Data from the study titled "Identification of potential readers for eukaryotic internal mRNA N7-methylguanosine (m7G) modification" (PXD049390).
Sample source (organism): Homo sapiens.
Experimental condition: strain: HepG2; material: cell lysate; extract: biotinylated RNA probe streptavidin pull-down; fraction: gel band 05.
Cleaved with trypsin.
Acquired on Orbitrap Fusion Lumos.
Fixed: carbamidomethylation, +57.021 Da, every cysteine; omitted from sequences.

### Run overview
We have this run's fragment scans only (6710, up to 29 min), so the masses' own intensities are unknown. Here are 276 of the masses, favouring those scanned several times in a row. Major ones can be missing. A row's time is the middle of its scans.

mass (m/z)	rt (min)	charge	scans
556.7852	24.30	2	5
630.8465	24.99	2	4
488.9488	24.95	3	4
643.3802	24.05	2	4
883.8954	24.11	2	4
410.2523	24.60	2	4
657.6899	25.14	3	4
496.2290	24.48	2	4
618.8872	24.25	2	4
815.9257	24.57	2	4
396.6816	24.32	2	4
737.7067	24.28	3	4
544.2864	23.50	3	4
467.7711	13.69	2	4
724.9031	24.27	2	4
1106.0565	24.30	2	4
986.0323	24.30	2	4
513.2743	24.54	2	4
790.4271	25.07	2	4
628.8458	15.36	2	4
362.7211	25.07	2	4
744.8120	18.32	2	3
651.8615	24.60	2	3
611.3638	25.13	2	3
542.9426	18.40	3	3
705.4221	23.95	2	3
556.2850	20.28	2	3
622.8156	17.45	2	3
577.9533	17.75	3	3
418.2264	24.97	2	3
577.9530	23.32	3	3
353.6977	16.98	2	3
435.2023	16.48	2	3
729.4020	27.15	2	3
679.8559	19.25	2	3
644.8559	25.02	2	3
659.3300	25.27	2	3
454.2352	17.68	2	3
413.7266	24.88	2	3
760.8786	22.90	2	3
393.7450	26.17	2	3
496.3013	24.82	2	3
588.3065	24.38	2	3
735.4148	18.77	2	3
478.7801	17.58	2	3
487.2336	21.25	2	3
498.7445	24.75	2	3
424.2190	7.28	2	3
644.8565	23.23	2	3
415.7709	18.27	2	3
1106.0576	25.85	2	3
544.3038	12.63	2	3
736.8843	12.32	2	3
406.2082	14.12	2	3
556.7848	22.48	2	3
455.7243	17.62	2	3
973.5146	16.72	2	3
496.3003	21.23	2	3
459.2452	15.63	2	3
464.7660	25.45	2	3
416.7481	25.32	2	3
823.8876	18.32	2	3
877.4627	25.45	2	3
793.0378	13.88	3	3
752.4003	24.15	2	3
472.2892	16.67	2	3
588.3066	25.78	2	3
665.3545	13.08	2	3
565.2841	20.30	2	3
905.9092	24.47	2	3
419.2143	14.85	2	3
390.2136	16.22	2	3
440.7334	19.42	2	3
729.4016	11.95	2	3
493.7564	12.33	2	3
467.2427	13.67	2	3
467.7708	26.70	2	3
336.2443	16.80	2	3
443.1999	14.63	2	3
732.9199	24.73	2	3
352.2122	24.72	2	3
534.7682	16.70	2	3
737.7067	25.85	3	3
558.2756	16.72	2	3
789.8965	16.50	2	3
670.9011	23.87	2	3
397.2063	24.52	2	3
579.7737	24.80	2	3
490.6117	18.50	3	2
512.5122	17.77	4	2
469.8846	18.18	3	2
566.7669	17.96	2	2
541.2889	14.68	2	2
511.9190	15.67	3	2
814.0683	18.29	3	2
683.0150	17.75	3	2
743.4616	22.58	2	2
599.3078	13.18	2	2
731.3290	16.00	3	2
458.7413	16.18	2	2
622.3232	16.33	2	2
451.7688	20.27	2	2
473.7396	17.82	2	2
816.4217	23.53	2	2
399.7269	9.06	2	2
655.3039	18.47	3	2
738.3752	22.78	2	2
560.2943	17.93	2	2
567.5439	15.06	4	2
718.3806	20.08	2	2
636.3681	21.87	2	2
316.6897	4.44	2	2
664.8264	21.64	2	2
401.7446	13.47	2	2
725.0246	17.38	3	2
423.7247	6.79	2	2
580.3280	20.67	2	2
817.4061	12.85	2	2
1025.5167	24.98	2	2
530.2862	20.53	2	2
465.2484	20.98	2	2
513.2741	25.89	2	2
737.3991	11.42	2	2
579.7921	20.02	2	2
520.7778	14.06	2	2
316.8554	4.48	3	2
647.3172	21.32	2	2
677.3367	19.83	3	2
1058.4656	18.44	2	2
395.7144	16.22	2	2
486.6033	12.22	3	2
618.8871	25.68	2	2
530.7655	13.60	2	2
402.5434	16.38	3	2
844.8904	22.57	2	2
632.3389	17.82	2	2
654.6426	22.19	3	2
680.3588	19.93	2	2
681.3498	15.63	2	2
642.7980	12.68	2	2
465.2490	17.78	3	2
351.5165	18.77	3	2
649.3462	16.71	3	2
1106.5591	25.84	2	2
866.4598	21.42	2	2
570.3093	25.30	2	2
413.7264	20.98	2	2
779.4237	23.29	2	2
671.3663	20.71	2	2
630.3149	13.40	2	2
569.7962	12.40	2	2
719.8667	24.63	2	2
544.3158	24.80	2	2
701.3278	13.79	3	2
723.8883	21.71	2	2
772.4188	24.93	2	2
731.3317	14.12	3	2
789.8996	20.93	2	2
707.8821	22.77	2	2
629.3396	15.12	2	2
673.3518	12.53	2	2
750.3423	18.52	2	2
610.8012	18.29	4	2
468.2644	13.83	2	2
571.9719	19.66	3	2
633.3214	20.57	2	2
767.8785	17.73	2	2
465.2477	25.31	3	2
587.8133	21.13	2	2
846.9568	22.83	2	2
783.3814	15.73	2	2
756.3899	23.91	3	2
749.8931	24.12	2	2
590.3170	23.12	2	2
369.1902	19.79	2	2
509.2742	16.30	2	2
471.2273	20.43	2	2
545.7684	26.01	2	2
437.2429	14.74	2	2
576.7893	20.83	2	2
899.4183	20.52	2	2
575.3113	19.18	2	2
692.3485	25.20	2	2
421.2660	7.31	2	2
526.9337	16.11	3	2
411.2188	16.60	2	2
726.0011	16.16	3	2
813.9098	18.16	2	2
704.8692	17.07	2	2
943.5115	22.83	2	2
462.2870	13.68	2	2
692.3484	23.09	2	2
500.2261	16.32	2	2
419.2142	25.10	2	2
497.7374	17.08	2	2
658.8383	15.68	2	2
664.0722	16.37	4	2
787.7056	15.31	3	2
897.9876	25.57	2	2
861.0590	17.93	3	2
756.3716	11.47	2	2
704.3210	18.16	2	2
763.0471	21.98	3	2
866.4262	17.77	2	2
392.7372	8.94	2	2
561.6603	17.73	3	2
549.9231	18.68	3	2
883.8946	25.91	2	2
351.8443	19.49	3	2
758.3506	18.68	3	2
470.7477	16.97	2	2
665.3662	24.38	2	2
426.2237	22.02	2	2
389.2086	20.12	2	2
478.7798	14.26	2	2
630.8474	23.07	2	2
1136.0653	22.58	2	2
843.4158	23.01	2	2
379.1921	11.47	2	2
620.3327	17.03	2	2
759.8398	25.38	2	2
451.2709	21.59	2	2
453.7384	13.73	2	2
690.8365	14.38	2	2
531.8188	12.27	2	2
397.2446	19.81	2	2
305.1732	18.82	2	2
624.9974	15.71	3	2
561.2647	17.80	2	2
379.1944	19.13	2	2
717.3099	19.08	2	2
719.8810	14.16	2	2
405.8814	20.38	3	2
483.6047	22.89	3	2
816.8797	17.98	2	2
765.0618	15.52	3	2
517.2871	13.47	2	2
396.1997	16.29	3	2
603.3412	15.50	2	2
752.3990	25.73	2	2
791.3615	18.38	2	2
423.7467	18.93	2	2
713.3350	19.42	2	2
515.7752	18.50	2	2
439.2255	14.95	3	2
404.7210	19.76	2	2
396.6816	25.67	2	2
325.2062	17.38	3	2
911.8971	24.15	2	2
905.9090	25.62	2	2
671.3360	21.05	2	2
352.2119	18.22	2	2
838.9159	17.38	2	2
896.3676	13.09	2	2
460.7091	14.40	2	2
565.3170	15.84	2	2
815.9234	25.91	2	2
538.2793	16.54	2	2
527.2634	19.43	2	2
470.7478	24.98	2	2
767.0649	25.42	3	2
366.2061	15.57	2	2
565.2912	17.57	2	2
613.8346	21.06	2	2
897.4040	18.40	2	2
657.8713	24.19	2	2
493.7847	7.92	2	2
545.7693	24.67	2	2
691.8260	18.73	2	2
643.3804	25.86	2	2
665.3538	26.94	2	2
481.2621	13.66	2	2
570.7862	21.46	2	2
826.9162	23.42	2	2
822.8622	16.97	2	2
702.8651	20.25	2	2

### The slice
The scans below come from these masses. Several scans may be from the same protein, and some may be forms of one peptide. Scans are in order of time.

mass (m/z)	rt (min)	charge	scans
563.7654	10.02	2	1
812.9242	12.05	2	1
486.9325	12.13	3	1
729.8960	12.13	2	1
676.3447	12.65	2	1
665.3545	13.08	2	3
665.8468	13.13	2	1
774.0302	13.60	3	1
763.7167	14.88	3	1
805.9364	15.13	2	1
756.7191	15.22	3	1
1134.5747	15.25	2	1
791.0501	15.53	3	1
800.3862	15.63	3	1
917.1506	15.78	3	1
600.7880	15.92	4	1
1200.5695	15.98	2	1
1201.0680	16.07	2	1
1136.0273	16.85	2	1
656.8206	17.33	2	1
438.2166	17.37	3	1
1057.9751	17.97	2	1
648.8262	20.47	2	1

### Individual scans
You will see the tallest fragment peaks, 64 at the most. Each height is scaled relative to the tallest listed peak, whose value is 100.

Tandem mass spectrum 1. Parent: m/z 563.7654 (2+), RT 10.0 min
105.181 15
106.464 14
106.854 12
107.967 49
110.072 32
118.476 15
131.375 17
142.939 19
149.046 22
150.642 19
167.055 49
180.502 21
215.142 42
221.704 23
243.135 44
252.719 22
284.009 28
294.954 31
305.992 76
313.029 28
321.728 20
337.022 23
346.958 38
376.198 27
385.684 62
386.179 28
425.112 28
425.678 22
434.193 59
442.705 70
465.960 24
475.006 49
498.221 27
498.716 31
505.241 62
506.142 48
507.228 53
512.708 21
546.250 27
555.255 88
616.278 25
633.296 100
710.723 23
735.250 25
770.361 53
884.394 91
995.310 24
What it could be:
- LENHQENSR 0.99
From: Cell growth-regulating nucleolar protein (LYAR, Q9NX58)
Fragment assignments: 110.072: immonium H | 215.142: a2 | 243.135: b2 | 376.198: y3 | 385.684: y6(2+) | 434.193: y7-NH3(2+) | 442.705: y7(2+) | 498.221: y8-H2O(2+) | 498.716: y8-NH3(2+) | 505.241: y4 | 507.228: y8(2+) | 555.255: parent-NH3(2+) | 616.278: y5-NH3 | 633.296: y5 | 770.361: y6

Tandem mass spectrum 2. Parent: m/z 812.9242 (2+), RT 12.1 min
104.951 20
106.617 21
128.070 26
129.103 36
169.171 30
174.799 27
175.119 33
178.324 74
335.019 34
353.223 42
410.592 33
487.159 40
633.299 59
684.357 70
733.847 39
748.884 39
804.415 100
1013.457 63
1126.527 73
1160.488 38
What it could be:
- KELKLENHQENSR 0.99
From: Cell growth-regulating nucleolar protein (LYAR, Q9NX58)
Fragment assignments: 175.119: y1 | 353.223: b3-H2O | 633.299: y5 | 684.357: y11(2+) | 748.884: y12(2+) | 804.415: parent-NH3(2+) | 1013.457: y8 | 1126.527: y9

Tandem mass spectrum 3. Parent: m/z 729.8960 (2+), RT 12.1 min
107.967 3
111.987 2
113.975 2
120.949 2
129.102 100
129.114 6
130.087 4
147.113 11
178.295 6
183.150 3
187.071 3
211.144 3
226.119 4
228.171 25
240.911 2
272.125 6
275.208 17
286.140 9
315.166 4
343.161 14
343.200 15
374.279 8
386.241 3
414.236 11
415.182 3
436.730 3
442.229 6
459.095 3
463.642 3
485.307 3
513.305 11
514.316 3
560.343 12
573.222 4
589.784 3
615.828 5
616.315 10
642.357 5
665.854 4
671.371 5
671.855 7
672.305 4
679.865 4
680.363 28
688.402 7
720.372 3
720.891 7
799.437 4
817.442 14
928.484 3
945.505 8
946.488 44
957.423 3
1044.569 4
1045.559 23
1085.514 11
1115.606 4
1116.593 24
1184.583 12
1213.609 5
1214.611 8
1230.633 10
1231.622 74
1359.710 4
What it could be:
- VKDAVEQ(deam)QGEVKK 0.98
From: Cell growth-regulating nucleolar protein (LYAR, Q9NX58)
Fragment assignments: 129.102: y1-H2O | 130.087: y1-NH3 | 147.113: y1 | 187.071: internal-DA | 211.144: b2-NH3 | 228.171: b2 | 275.208: y2 | 286.140: internal-DAV | 315.166: internal-KDA | 343.200: b3 | 374.279: y3 | 386.241: a4 | 414.236: b4 | 415.182: internal-DAVE | 485.307: y4-H2O | 513.305: b5 | 560.343: y5 | 616.315: y11(2+) | 671.371: y6-NH3 | 671.855: y12-NH3(2+) | 680.363: y12(2+) | 688.402: y6 | 720.891: parent-H2O(2+) | 799.437: y7-H2O | 817.442: y7 | 928.484: y8-H2O | 946.488: y8 | 1045.559: y9 | 1085.514: b10 | 1116.593: y10 | 1184.583: b11 | 1213.609: y11-H2O | 1231.622: y11 | 1359.710: y12

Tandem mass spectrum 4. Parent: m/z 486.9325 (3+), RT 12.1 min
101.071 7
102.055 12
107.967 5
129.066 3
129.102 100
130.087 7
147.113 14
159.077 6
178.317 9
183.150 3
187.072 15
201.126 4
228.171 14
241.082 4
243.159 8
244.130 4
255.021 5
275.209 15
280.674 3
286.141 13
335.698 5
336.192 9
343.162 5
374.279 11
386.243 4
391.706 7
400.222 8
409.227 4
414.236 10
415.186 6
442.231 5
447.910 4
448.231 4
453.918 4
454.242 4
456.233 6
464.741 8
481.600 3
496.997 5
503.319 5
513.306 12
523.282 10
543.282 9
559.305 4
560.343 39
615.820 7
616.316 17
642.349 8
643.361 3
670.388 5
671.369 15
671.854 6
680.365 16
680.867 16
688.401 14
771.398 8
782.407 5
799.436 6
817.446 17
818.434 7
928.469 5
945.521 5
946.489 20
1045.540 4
The same neutral mass as scan 3, in a different charge state and at about the same time. The peaks in common include that scan's y2, y3, y5, y6, y7, y8, y11(2+) and y12(2+).
What it could be:
- VKDAVEQ(deam)QGEVKK 0.99
From: Cell growth-regulating nucleolar protein (LYAR, Q9NX58)
Fragment assignments: 101.071: immonium Q | 102.055: immonium E | 129.102: y1-H2O | 130.087: y1-NH3 | 147.113: y1 | 159.077: internal-DA-CO | 187.072: internal-DA | 228.171: b2 | 243.159: y4-H2O(2+) | 244.130: internal-KD | 275.209: y2 | 280.674: y5(2+) | 286.141: internal-DAV | 335.698: y6-H2O(2+) | 336.192: y6-NH3(2+) | 374.279: y3 | 386.243: a4 | 400.222: y7-H2O(2+) | 409.227: y7(2+) | 414.236: b4 | 415.186: internal-DAVE | 464.741: y8-H2O(2+) | 503.319: y4 | 513.306: b5 | 523.282: y9(2+) | 560.343: y5 | 616.316: y11(2+) | 642.349: b6 | 670.388: y6-H2O | 671.369: y6-NH3 | 671.854: y12-NH3(2+) | 680.365: y12(2+) | 680.867: y12(2+) iso1 | 688.401: y6 | 771.398: b7 | 799.436: y7-H2O | 817.446: y7 | 928.469: y8-H2O | 946.489: y8

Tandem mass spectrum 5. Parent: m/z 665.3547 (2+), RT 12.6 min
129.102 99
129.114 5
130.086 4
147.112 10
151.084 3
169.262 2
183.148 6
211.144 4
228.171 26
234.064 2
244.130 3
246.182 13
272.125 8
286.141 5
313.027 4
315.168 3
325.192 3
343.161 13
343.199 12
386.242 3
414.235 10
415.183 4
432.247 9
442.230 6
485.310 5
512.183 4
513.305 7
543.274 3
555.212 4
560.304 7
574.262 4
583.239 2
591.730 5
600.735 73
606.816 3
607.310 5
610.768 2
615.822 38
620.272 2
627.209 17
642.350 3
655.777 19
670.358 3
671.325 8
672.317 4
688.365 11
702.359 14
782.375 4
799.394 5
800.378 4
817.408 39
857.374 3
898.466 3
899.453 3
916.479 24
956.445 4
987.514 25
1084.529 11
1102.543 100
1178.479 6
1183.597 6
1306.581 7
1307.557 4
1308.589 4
Relative to scan 4, this peptide measures about 129.08 Da lighter. Shared peaks include scan 4's b2, b4, b5, b6 and y1. Moved by the same mass, divided by the ion's charge: that scan's y7 to 688.365 (y6 here), y8 to 817.408 (y7 here), y12(2+) to 615.822 (y11(2+) here).
What it could be:
- VKDAVEQQGEVK 0.99
From: Cell growth-regulating nucleolar protein (LYAR, Q9NX58)
Fragment assignments: 129.102: y1-H2O | 130.086: y1-NH3 | 147.112: y1 | 211.144: b2-NH3 | 228.171: b2 | 244.130: internal-KD | 246.182: y2 | 286.141: internal-DAV | 315.168: internal-KDA | 325.192: b3-H2O | 343.199: b3 | 386.242: a4 | 414.235: b4 | 415.183: internal-DAVE | 432.247: y4 | 485.310: a5 | 513.305: b5 | 543.274: y5-NH3 | 560.304: y5 | 606.816: y11-H2O(2+) | 607.310: y11-NH3(2+) | 615.822: y11(2+) | 642.350: b6 | 670.358: y6-H2O | 688.365: y6 | 799.394: y7-H2O | 800.378: y7-NH3 | 817.408: y7 | 898.466: b8 | 899.453: y8-NH3 | 916.479: y8 | 987.514: y9 | 1084.529: b10 | 1102.543: y10 | 1183.597: b11

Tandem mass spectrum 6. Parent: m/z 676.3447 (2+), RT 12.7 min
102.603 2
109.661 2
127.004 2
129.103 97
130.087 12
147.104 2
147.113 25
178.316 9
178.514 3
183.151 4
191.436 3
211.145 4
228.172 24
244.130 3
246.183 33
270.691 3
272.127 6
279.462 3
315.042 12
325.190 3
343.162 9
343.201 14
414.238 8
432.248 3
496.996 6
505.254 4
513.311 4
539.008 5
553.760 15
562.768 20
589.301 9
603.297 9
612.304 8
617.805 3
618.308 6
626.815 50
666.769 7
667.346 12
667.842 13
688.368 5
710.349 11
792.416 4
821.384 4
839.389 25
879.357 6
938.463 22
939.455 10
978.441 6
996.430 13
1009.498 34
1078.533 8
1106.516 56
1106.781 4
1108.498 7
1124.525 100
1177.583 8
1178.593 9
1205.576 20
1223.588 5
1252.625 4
Compared with scan 5, the neutral mass is about 21.98 Da heavier. The peaks in common include that scan's b2, b3, b4, b5, y1, y2, y4 and y6. Shifted by that mass: scan 5's b10 to 1106.516, b11 to 1205.576, y7 to 839.389, y8 to 938.463, y9 to 1009.498.
What it could be:
- VKDAVEQQGEVK with a sodium ion in place of a proton (+21.982 Da); the site is not settled 0.90
From: Cell growth-regulating nucleolar protein (LYAR, Q9NX58)
Fragment assignments: 129.103: y1-H2O | 130.087: y1-NH3 | 147.113: y1 | 211.145: b2-NH3 | 228.172: b2 | 244.130: internal-KD | 246.183: y2 | 325.190: b3-H2O | 343.201: b3 | 414.238: b4 | 432.248: y4 | 505.254: y9(2+) | 513.311: b5 | 553.760: b10(2+) | 562.768: y10(2+) | 603.297: b11(2+) | 617.805: y11-H2O(2+) | 618.308: y11-NH3(2+) | 626.815: y11(2+) | 667.346: parent-H2O(2+) | 667.842: parent-NH3(2+) | 688.368: y6 | 821.384: y7-H2O | 839.389: y7 | 938.463: y8 | 1009.498: y9 | 1106.516: b10 | 1124.525: y10 | 1177.583: a11 | 1178.593: a11 iso1 | 1205.576: b11 | 1252.625: y11

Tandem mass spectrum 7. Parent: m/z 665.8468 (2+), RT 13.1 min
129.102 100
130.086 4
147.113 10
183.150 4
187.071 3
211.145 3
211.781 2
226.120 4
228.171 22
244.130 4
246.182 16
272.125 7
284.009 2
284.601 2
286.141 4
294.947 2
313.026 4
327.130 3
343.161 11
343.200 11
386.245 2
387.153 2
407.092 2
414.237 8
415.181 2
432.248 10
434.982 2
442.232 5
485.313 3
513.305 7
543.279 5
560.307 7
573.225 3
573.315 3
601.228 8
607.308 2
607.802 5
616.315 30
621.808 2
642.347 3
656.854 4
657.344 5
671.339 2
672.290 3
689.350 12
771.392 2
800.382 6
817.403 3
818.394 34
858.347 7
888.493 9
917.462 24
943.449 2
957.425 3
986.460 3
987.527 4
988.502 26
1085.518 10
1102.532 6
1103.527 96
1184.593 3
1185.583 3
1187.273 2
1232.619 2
Against scan 5, this peptide measures about 0.98 Da heavier. The peaks in common include scan 5's b3, b4, b5, b6, y1, y2, y4 and y5. Shifted by that mass: scan 5's b10 to 1085.518, b11 to 1184.593, y6 to 689.350, y7 to 818.394, y8 to 917.462.
What it could be:
- VKDAVEQ(deam)QGEVK 0.99
From: Cell growth-regulating nucleolar protein (LYAR, Q9NX58)
Fragment assignments: 129.102: y1-H2O | 130.086: y1-NH3 | 147.113: y1 | 187.071: internal-DA | 211.145: b2-NH3 | 228.171: b2 | 244.130: internal-KD | 246.182: y2 | 286.141: internal-DAV | 343.200: b3 | 387.153: internal-EQ(deam)Q | 414.237: b4 | 415.181: internal-DAVE | 432.248: y4 | 485.313: a5 | 513.305: b5 | 543.279: y5-NH3 | 560.307: y5 | 607.308: y11-H2O(2+) | 607.802: y11-NH3(2+) | 616.315: y11(2+) | 642.347: b6 | 671.339: y6-H2O | 689.350: y6 | 771.392: b7 | 800.382: y7-H2O | 818.394: y7 | 917.462: y8 | 988.502: y9 | 1085.518: b10 | 1103.527: y10 | 1184.593: b11

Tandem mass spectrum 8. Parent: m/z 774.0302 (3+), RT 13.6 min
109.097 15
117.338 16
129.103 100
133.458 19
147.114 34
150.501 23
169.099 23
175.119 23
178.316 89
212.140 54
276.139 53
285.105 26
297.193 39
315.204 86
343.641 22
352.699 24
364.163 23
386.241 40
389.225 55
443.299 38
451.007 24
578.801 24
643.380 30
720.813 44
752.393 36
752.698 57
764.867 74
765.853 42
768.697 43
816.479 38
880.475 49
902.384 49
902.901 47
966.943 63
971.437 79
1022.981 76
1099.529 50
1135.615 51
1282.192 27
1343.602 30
What it could be:
- KM(ox)KLPEHPEGGEPEDDEAPAK 0.90
From: Cell growth-regulating nucleolar protein (LYAR, Q9NX58)
Fragment assignments: 129.103: y1-H2O | 147.114: y1 | 212.140: b2-CH4SO | 276.139: b2 | 297.193: y3-H2O | 315.204: y3 | 364.163: internal-PEH | 386.241: y4 | 389.225: internal-M(ox)KL | 720.813: y14(2+) | 752.698: parent-CH4SO(3+) | 816.479: b7-CH4SO | 880.475: b7 | 902.384: y17(2+) | 971.437: y9 | 1022.981: y19(2+)

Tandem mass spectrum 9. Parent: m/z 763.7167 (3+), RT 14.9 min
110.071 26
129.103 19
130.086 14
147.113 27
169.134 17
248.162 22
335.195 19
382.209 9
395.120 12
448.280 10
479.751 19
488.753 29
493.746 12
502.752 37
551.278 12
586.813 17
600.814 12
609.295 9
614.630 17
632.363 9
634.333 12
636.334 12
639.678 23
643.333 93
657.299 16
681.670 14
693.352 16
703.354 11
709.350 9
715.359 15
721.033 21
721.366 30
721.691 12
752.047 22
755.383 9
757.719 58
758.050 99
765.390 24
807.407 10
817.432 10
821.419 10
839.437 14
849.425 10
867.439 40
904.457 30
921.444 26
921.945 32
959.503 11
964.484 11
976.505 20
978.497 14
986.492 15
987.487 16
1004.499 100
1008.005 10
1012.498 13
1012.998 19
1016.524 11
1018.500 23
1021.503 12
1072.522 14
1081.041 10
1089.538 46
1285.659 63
What it could be:
- EQDQRPLHPVANPHAEISTK with a sodium ion in place of a proton (+21.982 Da); the site is not settled 0.90
From: Cell growth-regulating nucleolar protein (LYAR, Q9NX58)
Fragment assignments: 110.071: immonium H | 129.103: y1-H2O | 130.086: y1-NH3 | 147.113: y1 | 248.162: y2 | 335.195: y3 | 382.209: internal-PVAN | 448.280: y4 | 493.746: b8-H2O(2+) | 502.752: b8(2+) | 551.278: b9(2+) | 600.814: b10(2+) | 634.333: y12-H2O(2+) | 636.334: b11(2+) | 639.678: y17(3+) | 643.333: y12(2+) | 657.299: b5 | 693.352: b12(2+) | 703.354: y13-NH3(2+) | 757.719: parent-H2O(3+) | 758.050: parent-NH3(3+) | 807.407: y7 | 849.425: b7-H2O | 867.439: b7 | 904.457: y8 | 921.444: b16(2+) | 921.945: b16(2+) iso1 | 976.505: a8 | 986.492: b8-H2O | 987.487: b8-H2O iso1 | 1004.499: b8 | 1012.498: b18-H2O(2+) | 1012.998: b18-H2O(2+) iso1 | 1016.524: y18(2+) | 1018.500: y9 | 1021.503: b18(2+) | 1089.538: y10 | 1285.659: y12

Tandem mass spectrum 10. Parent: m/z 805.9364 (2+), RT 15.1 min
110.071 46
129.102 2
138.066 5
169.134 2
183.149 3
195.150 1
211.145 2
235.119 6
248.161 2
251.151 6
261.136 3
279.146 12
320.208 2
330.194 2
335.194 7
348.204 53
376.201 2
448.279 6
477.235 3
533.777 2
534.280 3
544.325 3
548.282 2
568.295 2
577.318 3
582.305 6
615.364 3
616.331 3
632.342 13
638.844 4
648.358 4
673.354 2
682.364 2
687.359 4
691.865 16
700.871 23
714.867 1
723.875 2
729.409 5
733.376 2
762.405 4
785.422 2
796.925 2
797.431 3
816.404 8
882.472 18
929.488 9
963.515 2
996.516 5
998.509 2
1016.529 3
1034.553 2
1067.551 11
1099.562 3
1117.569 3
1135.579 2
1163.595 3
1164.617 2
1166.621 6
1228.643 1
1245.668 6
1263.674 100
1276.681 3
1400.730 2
Relative to scan 9, the neutral mass is about 678.27 Da lighter. The peaks in common include that scan's y2, y3 and y4. Moved by the same mass, divided by the ion's charge: that scan's b16(2+) to 582.305 (b11(2+) here), b18(2+) to 682.364 (b13(2+) here).
What it could be:
- PLHPVANPHAEISTK 0.99
From: Cell growth-regulating nucleolar protein (LYAR, Q9NX58)
Fragment assignments: 110.071: immonium H | 129.102: y1-H2O | 183.149: a2 | 211.145: b2 | 235.119: internal-HP | 248.161: y2 | 251.151: internal-LH | 320.208: a3 | 330.194: b3-H2O | 335.194: y3 | 348.204: b3 | 448.279: y4 | 534.280: y10(2+) | 544.325: b5 | 548.282: internal-PHAEI | 577.318: y5 | 582.305: b11(2+) | 615.364: b6 | 632.342: y12(2+) | 638.844: b12(2+) | 648.358: y6 | 673.354: b13-H2O(2+) | 682.364: b13(2+) | 691.865: y13-H2O(2+) | 700.871: y13(2+) | 723.875: b14-H2O(2+) | 729.409: b7 | 785.422: y7 | 796.925: parent-H2O(2+) | 797.431: parent-NH3(2+) | 882.472: y8 | 963.515: b9 | 996.516: y9 | 1034.553: b10 | 1067.551: y10 | 1163.595: b11 | 1166.621: y11 | 1245.668: y12-H2O | 1263.674: y12 | 1276.681: b12 | 1400.730: y13

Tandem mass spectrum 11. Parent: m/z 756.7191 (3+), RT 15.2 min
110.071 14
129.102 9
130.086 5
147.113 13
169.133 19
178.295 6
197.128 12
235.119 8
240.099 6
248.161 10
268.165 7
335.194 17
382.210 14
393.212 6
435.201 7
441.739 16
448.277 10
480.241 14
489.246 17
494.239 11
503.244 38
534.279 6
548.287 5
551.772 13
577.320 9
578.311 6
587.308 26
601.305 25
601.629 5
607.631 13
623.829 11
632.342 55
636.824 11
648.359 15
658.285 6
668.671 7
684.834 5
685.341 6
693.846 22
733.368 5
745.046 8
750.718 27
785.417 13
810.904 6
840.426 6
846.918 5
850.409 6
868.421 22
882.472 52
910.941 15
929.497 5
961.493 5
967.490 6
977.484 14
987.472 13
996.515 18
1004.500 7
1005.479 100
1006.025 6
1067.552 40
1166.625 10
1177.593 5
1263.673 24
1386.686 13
Against scan 9, the neutral mass is about 20.99 Da lighter. The peaks in common include scan 9's y1, y2, y3 and y4. Moved by the same mass, divided by the ion's charge: scan 9's b16(2+) to 910.941, y18(2+) to 1006.025.
What it could be:
- EQDQ(deam)RPLHPVANPHAEISTK 0.95
From: Cell growth-regulating nucleolar protein (LYAR, Q9NX58)
Fragment assignments: 110.071: immonium H | 129.102: y1-H2O | 130.086: y1-NH3 | 147.113: y1 | 169.133: internal-PV-CO | 197.128: internal-PV | 235.119: internal-HP | 240.099: b2-H2O | 248.161: y2 | 268.165: internal-PVA | 335.194: y3 | 382.210: internal-PVAN | 393.212: y7(2+) | 435.201: internal-PHAE | 441.739: y8(2+) | 448.277: y4 | 494.239: b8-H2O(2+) | 503.244: b8(2+) | 534.279: y10(2+) | 548.287: internal-PHAEI | 551.772: b9(2+) | 577.320: y5 | 601.305: b10(2+) | 623.829: y12-NH3(2+) | 632.342: y12(2+) | 636.824: b11(2+) | 648.359: y6 | 658.285: b5 | 684.834: b12-H2O(2+) | 685.341: b12-H2O(2+) iso1 | 693.846: b12(2+) | 733.368: b13-H2O(2+) | 750.718: parent-H2O(3+) | 785.417: y7 | 810.904: b14(2+) | 840.426: a7 | 850.409: b7-H2O | 868.421: b7 | 882.472: y8 | 910.941: b16(2+) | 967.490: b17(2+) | 977.484: a8 | 987.472: b8-H2O | 996.515: y9 | 1005.479: b8 | 1006.025: y18(2+) | 1067.552: y10 | 1166.625: y11 | 1263.673: y12 | 1386.686: b12

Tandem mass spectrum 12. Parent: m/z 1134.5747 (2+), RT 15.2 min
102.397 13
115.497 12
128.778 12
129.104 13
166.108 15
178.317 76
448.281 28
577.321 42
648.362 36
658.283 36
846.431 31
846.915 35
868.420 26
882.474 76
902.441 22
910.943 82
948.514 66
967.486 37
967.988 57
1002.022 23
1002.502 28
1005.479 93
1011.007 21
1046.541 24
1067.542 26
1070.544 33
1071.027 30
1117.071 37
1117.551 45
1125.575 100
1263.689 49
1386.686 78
The same neutral mass as scan 11, at another charge and at about the same time. Shared peaks include scan 11's b12, b16(2+), b17(2+), y4, y5, y6, y8 and y12.
What it could be:
- EQDQ(deam)RPLHPVANPHAEISTK 0.95
From: Cell growth-regulating nucleolar protein (LYAR, Q9NX58)
Fragment assignments: 129.104: y1-H2O | 448.281: y4 | 577.321: y5 | 648.362: y6 | 658.283: b5 | 846.431: b15(2+) | 868.420: b7 | 882.474: y8 | 910.943: b16(2+) | 948.514: y17(2+) | 967.486: b17(2+) | 967.988: b17(2+) iso1 | 1005.479: b8 | 1011.007: b18(2+) | 1125.575: parent-H2O(2+) | 1263.689: y12 | 1386.686: b12

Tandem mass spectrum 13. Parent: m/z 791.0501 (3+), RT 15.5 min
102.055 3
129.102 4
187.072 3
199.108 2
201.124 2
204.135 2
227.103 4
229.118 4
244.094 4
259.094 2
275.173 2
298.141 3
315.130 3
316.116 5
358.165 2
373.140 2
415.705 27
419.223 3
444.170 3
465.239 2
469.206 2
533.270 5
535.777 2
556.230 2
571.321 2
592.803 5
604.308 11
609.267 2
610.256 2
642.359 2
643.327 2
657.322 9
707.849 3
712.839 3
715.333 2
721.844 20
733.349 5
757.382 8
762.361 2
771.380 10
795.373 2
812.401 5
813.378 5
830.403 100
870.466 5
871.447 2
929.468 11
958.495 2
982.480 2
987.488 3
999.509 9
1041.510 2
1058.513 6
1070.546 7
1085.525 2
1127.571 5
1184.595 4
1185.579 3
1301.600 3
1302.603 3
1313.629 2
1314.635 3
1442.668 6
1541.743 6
What it could be:
- KKGQEADLEAGGEEVPEANGSAGK 0.99
From: Cell growth-regulating nucleolar protein (LYAR, Q9NX58)
Fragment assignments: 102.055: immonium E | 129.102: b2(2+) | 187.072: internal-AD | 199.108: internal-PE-CO | 201.124: internal-DL-CO | 204.135: y2 | 227.103: internal-PE | 229.118: internal-DL | 244.094: internal-GGE | 259.094: internal-EE | 275.173: y3 | 298.141: internal-PEA | 315.130: internal-GQE | 316.116: internal-EAD | 358.165: internal-DLE | 415.705: y9(2+) | 419.223: y5 | 465.239: y10(2+) | 469.206: internal-PEANG | 533.270: y6 | 535.777: b10(2+) | 571.321: b5 | 592.803: b12(2+) | 604.308: y7 | 642.359: b6 | 657.322: b13(2+) | 712.839: b14-H2O(2+) | 715.333: y8-H2O | 721.844: b14(2+) | 733.349: y8 | 757.382: b7 | 762.361: b15-H2O(2+) | 771.380: b15(2+) | 812.401: y9-H2O | 813.378: y9-NH3 | 830.403: y9 | 870.466: b8 | 929.468: y10 | 982.480: b9-NH3 | 999.509: b9 | 1058.513: y11 | 1070.546: b10 | 1127.571: b11 | 1184.595: b12 | 1301.600: y14 | 1302.603: y14 iso1 | 1313.629: b13 | 1314.635: b13 iso1 | 1442.668: b14 | 1541.743: b15

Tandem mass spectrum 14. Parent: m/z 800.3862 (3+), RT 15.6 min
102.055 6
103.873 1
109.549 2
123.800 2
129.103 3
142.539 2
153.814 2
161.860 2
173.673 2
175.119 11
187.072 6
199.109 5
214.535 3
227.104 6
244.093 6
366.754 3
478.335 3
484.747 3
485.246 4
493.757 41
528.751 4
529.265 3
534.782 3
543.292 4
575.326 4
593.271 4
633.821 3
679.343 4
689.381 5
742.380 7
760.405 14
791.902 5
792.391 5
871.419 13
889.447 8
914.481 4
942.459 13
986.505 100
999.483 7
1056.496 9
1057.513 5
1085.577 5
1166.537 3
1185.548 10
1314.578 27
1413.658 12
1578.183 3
What it could be:
- KGQEADLEAGGEEVPEANGSAGKR 0.99
From: Cell growth-regulating nucleolar protein (LYAR, Q9NX58)
Fragment assignments: 102.055: immonium E | 175.119: y1 | 187.072: internal-AD | 199.109: internal-PE-CO | 227.104: internal-PE | 244.093: internal-GGE | 484.747: y10-H2O(2+) | 485.246: y10-NH3(2+) | 493.757: y10(2+) | 528.751: b11(2+) | 534.782: y11-NH3(2+) | 543.292: y11(2+) | 575.326: y6 | 593.271: b12(2+) | 689.381: y7 | 742.380: b7 | 760.405: y8 | 871.419: b8 | 889.447: y9 | 942.459: b9 | 986.505: y10 | 999.483: b10 | 1056.496: b11 | 1085.577: y11 | 1185.548: b12 | 1314.578: b13 | 1413.658: b14

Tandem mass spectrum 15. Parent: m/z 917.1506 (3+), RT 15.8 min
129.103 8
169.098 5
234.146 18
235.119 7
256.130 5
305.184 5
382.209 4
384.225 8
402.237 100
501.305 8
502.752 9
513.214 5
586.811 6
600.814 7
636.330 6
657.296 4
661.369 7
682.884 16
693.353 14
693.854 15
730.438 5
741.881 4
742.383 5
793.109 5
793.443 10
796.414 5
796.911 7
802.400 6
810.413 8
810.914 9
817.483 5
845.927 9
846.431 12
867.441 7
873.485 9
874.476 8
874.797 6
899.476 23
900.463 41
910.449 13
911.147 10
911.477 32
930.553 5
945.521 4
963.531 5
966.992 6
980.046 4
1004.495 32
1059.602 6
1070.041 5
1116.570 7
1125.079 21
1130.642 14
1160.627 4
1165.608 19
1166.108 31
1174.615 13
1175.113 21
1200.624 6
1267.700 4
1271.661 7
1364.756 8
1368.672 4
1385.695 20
Compared with scan 9, the neutral mass is about 460.30 Da heavier. Shared peaks include that scan's b5, b7, b8, b8(2+), b10(2+), b11(2+) and b12(2+). Moved by the same mass, divided by the ion's charge: that scan's y7 to 1267.700 (y12 here), y8 to 1364.756 (y13 here), y12(2+) to 873.485 (y17(2+) here), y17(3+) to 793.109 (y22(3+) here).
What it could be:
- EQDQRPLHPVANPHAEISTKVPASK 0.99
From: Cell growth-regulating nucleolar protein (LYAR, Q9NX58)
Fragment assignments: 129.103: y1-H2O | 169.098: internal-PA | 234.146: y2 | 235.119: internal-HP | 256.130: internal-PAS | 305.184: y3 | 382.209: internal-PVAN | 384.225: y4-H2O | 402.237: y4 | 501.305: y5 | 502.752: b8(2+) | 600.814: b10(2+) | 636.330: b11(2+) | 657.296: b5 | 682.884: y13(2+) | 693.353: b12(2+) | 693.854: b12(2+) iso1 | 741.881: b13(2+) | 742.383: b13(2+) iso1 | 793.109: y22(3+) | 793.443: y22(3+) iso1 | 810.413: b14(2+) | 810.914: b14(2+) iso1 | 817.483: y8 | 845.927: b15(2+) | 846.431: b15(2+) iso1 | 867.441: b7 | 873.485: y17(2+) | 910.449: b16(2+) | 911.147: parent-H2O(3+) | 911.477: parent-NH3(3+) | 966.992: b17(2+) | 1004.495: b8 | 1059.602: y10 | 1116.570: b20-NH3(2+) | 1125.079: b20(2+) | 1130.642: y11 | 1165.608: b21-H2O(2+) | 1166.108: b21-NH3(2+) | 1174.615: b21(2+) | 1175.113: b21(2+) iso1 | 1200.624: b10 | 1267.700: y12 | 1271.661: b11 | 1364.756: y13 | 1368.672: b12-NH3 | 1385.695: b12

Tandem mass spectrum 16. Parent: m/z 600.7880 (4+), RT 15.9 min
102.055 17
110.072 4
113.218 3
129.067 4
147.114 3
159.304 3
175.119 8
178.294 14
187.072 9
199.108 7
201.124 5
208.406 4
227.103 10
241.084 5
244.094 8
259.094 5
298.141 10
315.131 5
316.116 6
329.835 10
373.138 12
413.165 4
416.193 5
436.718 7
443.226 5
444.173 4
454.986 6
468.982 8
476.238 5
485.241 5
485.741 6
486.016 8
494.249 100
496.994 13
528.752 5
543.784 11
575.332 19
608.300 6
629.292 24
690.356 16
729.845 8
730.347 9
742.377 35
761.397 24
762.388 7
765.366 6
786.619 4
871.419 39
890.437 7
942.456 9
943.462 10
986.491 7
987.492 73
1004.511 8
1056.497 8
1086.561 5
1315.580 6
Relative to scan 14, this peptide measures about 0.99 Da heavier. Recurring here: scan 14's b7, b8, b9, b11, b11(2+), y1 and y6. Moved by the same mass, divided by the ion's charge: that scan's y7 to 690.356, y8 to 761.397, y9 to 890.437, y10 to 987.492, y10(2+) to 494.249.
What it could be:
- KGQEADLEAGGEEVPEAN(deam)GSAGKR 0.99
From: Cell growth-regulating nucleolar protein (LYAR, Q9NX58)
Fragment assignments: 102.055: immonium E | 129.067: internal-AG | 175.119: y1 | 187.072: internal-AD | 199.108: internal-PE-CO | 227.103: internal-PE | 241.084: internal-EE-H2O | 244.094: internal-GGE | 259.094: internal-EE | 298.141: internal-PEA | 315.131: internal-GQE | 316.116: internal-EAD | 329.835: y10(3+) | 373.138: internal-GGEE | 413.165: internal-PEAN(deam) | 436.718: y9-H2O(2+) | 443.226: b4 | 444.173: internal-QEAD | 485.241: y10-H2O(2+) | 485.741: y10-H2O(2+) iso1 | 494.249: y10(2+) | 528.752: b11(2+) | 543.784: y11(2+) | 575.332: y6 | 608.300: y12(2+) | 629.292: b6 | 690.356: y7 | 729.845: y15(2+) | 730.347: y15(2+) iso1 | 742.377: b7 | 761.397: y8 | 765.366: y16(2+) | 871.419: b8 | 890.437: y9 | 942.456: b9 | 943.462: b9 iso1 | 987.492: y10 | 1056.497: b11 | 1086.561: y11

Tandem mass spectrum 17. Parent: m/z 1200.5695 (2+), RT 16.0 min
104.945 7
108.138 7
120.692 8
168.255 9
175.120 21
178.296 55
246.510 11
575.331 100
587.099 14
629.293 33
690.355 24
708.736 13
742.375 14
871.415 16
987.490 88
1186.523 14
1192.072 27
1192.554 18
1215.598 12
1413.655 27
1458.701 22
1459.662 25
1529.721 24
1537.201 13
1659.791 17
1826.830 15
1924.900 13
Same neutral mass as scan 16, in a different charge state and at about the same time. Recurring here: that scan's b6, b7, b8, y1, y6, y7 and y10.
What it could be:
- KGQEADLEAGGEEVPEAN(deam)GSAGKR 0.90
From: Cell growth-regulating nucleolar protein (LYAR, Q9NX58)
Fragment assignments: 175.120: y1 | 575.331: y6 | 629.293: b6 | 690.355: y7 | 742.375: b7 | 871.415: b8 | 987.490: y10 | 1192.072: parent-NH3(2+) | 1215.598: y12 | 1413.655: b14 | 1458.701: y15 | 1529.721: y16

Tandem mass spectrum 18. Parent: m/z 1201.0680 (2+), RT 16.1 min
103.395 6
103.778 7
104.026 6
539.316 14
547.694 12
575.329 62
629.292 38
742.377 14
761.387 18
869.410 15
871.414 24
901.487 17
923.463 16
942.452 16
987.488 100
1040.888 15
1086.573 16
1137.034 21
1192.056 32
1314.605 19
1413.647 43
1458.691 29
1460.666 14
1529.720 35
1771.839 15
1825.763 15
What it could be:
- KGQEADLEAGGEEVPEAN(deam)GSAGKR via the M+1 peak 0.85
From: Cell growth-regulating nucleolar protein (LYAR, Q9NX58)
Fragment assignments: 575.329: y6 | 629.292: b6 | 742.377: b7 | 761.387: y8 | 871.414: b8 | 942.452: b9 | 987.488: y10 | 1086.573: y11 | 1192.056: parent-NH3(2+) | 1314.605: b13 | 1413.647: b14 | 1458.691: y15 | 1529.720: y16 | 1771.839: y18

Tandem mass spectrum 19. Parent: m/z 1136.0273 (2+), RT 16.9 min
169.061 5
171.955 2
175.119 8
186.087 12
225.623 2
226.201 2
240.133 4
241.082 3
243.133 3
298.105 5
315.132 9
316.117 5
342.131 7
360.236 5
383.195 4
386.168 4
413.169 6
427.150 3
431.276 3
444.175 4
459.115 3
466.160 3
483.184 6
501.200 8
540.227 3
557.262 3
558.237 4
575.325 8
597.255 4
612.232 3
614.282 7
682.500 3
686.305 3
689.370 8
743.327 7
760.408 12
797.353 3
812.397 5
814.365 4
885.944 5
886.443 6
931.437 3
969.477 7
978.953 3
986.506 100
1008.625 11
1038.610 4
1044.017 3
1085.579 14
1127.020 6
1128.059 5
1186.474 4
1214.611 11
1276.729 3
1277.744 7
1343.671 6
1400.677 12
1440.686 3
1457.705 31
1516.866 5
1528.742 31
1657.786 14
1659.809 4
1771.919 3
Compared with scan 14, the neutral mass is about 128.10 Da lighter. The peaks in common include scan 14's y1, y6, y7, y8, y10 and y11. Shifted by that mass: scan 14's b7 to 614.282 (b6 here), b8 to 743.327 (b7 here), b9 to 814.365 (b8 here), b13 to 1186.474 (b12 here).
What it could be:
- GQEADLEAGGEEVPEANGSAGKR 0.99
From: Cell growth-regulating nucleolar protein (LYAR, Q9NX58)
Fragment assignments: 169.061: b2-NH3 | 175.119: y1 | 186.087: b2 | 243.133: internal-LE | 298.105: b3-NH3 | 315.132: b3 | 316.117: internal-EAD | 360.236: y3 | 386.168: b4 | 431.276: y4 | 444.175: internal-QEAD | 483.184: b5-H2O | 501.200: b5 | 575.325: y6 | 597.255: b6-NH3 | 614.282: b6 | 689.370: y7 | 743.327: b7 | 760.408: y8 | 814.365: b8 | 885.944: y18(2+) | 886.443: y18(2+) iso1 | 969.477: y10-NH3 | 978.953: y20(2+) | 986.506: y10 | 1085.579: y11 | 1127.020: parent-H2O(2+) | 1186.474: b12 | 1214.611: y12 | 1343.671: y13 | 1400.677: y14 | 1440.686: y15-NH3 | 1457.705: y15 | 1528.742: y16 | 1657.786: y17

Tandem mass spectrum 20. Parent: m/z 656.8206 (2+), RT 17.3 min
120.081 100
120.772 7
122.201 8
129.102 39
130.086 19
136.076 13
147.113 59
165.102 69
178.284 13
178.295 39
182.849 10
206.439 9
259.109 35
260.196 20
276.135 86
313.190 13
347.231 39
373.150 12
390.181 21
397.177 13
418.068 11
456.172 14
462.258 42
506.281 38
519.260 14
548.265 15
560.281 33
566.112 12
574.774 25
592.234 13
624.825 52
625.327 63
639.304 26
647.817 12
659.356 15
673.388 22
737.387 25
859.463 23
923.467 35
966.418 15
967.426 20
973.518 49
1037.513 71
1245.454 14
What it could be:
- FQNWM(ox)KN(deam)SLK 0.99
From: Cell growth-regulating nucleolar protein (LYAR, Q9NX58)
Fragment assignments: 120.081: immonium F | 129.102: y1-H2O | 130.086: y1-NH3 | 147.113: y1 | 259.109: b2-NH3 | 260.196: y2 | 276.135: b2 | 347.231: y3 | 373.150: b3-NH3 | 390.181: b3 | 462.258: y4 | 519.260: y8(2+) | 624.825: parent-CH4SO(2+) | 625.327: parent-CH4SO(2+) iso1 | 647.817: parent-H2O(2+) | 673.388: y6-CH4SO | 737.387: y6 | 923.467: y7 | 966.418: b7 | 973.518: y8-CH4SO | 1037.513: y8

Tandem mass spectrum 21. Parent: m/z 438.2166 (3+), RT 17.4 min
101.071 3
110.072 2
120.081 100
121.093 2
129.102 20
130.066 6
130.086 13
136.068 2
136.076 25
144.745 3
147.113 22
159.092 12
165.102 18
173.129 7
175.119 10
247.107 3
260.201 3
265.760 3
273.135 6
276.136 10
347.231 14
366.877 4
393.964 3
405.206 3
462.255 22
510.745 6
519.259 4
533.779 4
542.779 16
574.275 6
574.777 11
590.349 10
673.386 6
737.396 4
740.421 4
Same neutral mass as scan 20, in a different charge state and at about the same time. Recurring here: that scan's b2, y1, y2, y3, y4, y6 and y8(2+).
What it could be:
- FQNWM(ox)KN(deam)SLK 0.98
From: Cell growth-regulating nucleolar protein (LYAR, Q9NX58)
Fragment assignments: 101.071: immonium Q | 120.081: immonium F | 129.102: y1-H2O | 130.086: y1-NH3 | 147.113: y1 | 159.092: immonium W | 260.201: y2 | 276.136: b2 | 347.231: y3 | 462.255: y4 | 510.745: y8-NH3(2+) | 519.259: y8(2+) | 574.275: y9-H2O(2+) | 574.777: y9-NH3(2+) | 590.349: y5 | 673.386: y6-CH4SO | 737.396: y6

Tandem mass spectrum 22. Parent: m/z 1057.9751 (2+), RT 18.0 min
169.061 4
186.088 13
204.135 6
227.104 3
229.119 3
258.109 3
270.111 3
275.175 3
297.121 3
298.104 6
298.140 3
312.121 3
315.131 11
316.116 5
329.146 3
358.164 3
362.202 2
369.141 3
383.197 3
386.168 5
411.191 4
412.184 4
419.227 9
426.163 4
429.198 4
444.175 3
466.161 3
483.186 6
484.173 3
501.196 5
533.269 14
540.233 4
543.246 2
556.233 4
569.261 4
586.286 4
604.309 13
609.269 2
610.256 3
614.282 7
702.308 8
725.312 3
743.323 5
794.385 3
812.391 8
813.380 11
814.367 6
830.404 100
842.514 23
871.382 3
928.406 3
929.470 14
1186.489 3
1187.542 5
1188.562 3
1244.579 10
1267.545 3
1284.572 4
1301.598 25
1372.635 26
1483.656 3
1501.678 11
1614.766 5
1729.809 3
Relative to scan 19, this peptide measures about 156.10 Da lighter. The peaks in common include that scan's b2, b3, b4, b5, b6, b7, b8 and b12. Shifted by that mass: that scan's y3 to 204.135 (y2 here), y4 to 275.175 (y3 here), y6 to 419.227 (y5 here), y7 to 533.269 (y6 here), y8 to 604.309 (y7 here).
What it could be:
- GQEADLEAGGEEVPEANGSAGK 0.99
From: Cell growth-regulating nucleolar protein (LYAR, Q9NX58)
Fragment assignments: 169.061: b2-NH3 | 186.088: b2 | 204.135: y2 | 227.104: internal-PE | 229.119: internal-DL | 258.109: internal-QE | 275.175: y3 | 297.121: b3-H2O | 298.104: b3-NH3 | 298.140: internal-PEA | 315.131: b3 | 316.116: internal-EAD | 329.146: internal-QEA | 358.164: internal-DLE | 362.202: y4 | 369.141: b4-NH3 | 386.168: b4 | 412.184: internal-PEAN | 419.227: y5 | 429.198: internal-EADL | 444.175: internal-QEAD | 483.186: b5-H2O | 484.173: b5-NH3 | 501.196: b5 | 533.269: y6 | 586.286: a6 | 604.309: y7 | 614.282: b6 | 725.312: b7-H2O | 743.323: b7 | 812.391: y9-H2O | 813.380: y9-NH3 | 814.367: b8 | 830.404: y9 | 871.382: b9 | 928.406: b10 | 929.470: y10 | 1186.489: b12 | 1244.579: y13 | 1267.545: b13-H2O | 1284.572: y14-NH3 | 1301.598: y14 | 1372.635: y15 | 1501.678: y16 | 1614.766: y17

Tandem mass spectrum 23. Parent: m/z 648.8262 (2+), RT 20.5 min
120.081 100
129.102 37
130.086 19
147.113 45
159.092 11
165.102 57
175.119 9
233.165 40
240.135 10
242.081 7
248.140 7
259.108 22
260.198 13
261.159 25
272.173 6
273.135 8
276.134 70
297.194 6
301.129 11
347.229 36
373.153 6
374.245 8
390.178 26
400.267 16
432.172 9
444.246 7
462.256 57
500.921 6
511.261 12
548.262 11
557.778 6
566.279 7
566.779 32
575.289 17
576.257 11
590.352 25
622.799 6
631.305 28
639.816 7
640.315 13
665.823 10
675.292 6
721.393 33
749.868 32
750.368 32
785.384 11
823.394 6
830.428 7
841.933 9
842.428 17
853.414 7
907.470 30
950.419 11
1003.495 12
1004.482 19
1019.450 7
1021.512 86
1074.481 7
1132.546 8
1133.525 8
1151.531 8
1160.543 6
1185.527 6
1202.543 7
Against scan 20, the neutral mass is about 15.99 Da lighter. Recurring here: scan 20's b2, b3, y1, y2, y3 and y4. Shifted by that mass, divided by the ion's charge: scan 20's b7 to 950.419, y6 to 721.393, y7 to 907.470, y8 to 1021.512, y8(2+) to 511.261.
What it could be:
- FQNWMKN(deam)SLK 0.99
From: Cell growth-regulating nucleolar protein (LYAR, Q9NX58)
Fragment assignments: 120.081: immonium F | 129.102: y1-H2O | 130.086: y1-NH3 | 147.113: y1 | 159.092: immonium W | 248.140: a2 | 259.108: b2-NH3 | 260.198: y2 | 273.135: internal-NW-CO | 276.134: b2 | 301.129: internal-NW | 347.229: y3 | 373.153: b3-NH3 | 390.178: b3 | 432.172: internal-NWM | 444.246: y4-H2O | 462.256: y4 | 511.261: y8(2+) | 548.262: a4 | 566.279: y9-H2O(2+) | 566.779: y9-NH3(2+) | 575.289: y9(2+) | 576.257: b4 | 590.352: y5 | 639.816: parent-H2O(2+) | 640.315: parent-NH3(2+) | 721.393: y6 | 907.470: y7 | 950.419: b7 | 1003.495: y8-H2O | 1004.482: y8-NH3 | 1019.450: b8-H2O | 1021.512: y8

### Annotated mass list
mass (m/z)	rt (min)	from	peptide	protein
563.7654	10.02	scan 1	LENHQENSR	LYAR
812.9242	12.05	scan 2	KELKLENHQENSR	LYAR
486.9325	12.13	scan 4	VKDAVEQ(deam)QGEVKK	LYAR
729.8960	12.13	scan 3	VKDAVEQ(deam)QGEVKK	LYAR
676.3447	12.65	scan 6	VKDAVEQQGEVK plus a sodium ion in place of a proton (+21.982 Da), site not determined	LYAR
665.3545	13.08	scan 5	VKDAVEQQGEVK	LYAR
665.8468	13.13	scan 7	VKDAVEQ(deam)QGEVK	LYAR
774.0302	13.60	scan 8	KM(ox)KLPEHPEGGEPEDDEAPAK	LYAR
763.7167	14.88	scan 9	EQDQRPLHPVANPHAEISTK, carrying a sodium ion in place of a proton (+21.982 Da) at an undetermined site	LYAR
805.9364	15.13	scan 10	PLHPVANPHAEISTK	LYAR
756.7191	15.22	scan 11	EQDQ(deam)RPLHPVANPHAEISTK	LYAR
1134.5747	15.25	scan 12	EQDQ(deam)RPLHPVANPHAEISTK	LYAR
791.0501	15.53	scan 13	KKGQEADLEAGGEEVPEANGSAGK	LYAR
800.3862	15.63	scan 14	KGQEADLEAGGEEVPEANGSAGKR	LYAR
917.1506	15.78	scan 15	EQDQRPLHPVANPHAEISTKVPASK	LYAR
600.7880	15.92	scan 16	KGQEADLEAGGEEVPEAN(deam)GSAGKR	LYAR
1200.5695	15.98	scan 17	KGQEADLEAGGEEVPEAN(deam)GSAGKR	LYAR
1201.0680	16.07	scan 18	KGQEADLEAGGEEVPEAN(deam)GSAGKR via the M+1 peak	LYAR
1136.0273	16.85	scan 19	GQEADLEAGGEEVPEANGSAGKR	LYAR
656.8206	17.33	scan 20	FQNWM(ox)KN(deam)SLK	LYAR
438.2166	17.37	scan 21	FQNWM(ox)KN(deam)SLK	LYAR
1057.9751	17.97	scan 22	GQEADLEAGGEEVPEANGSAGK	LYAR
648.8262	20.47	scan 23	FQNWMKN(deam)SLK	LYAR

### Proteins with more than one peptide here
- Scans 1, 2, 3, 4, 5, 6, 7, 8, 9, 10, 11, 12, 13, 14, 15, 16, 17, 18, 19, 20, 21, 22 and 23: 13 peptides of Cell growth-regulating nucleolar protein (LYAR, Q9NX58). These scans cover residues 114-123, 149-186, 204-216, 224-248 and 286-306 of its 379 residues.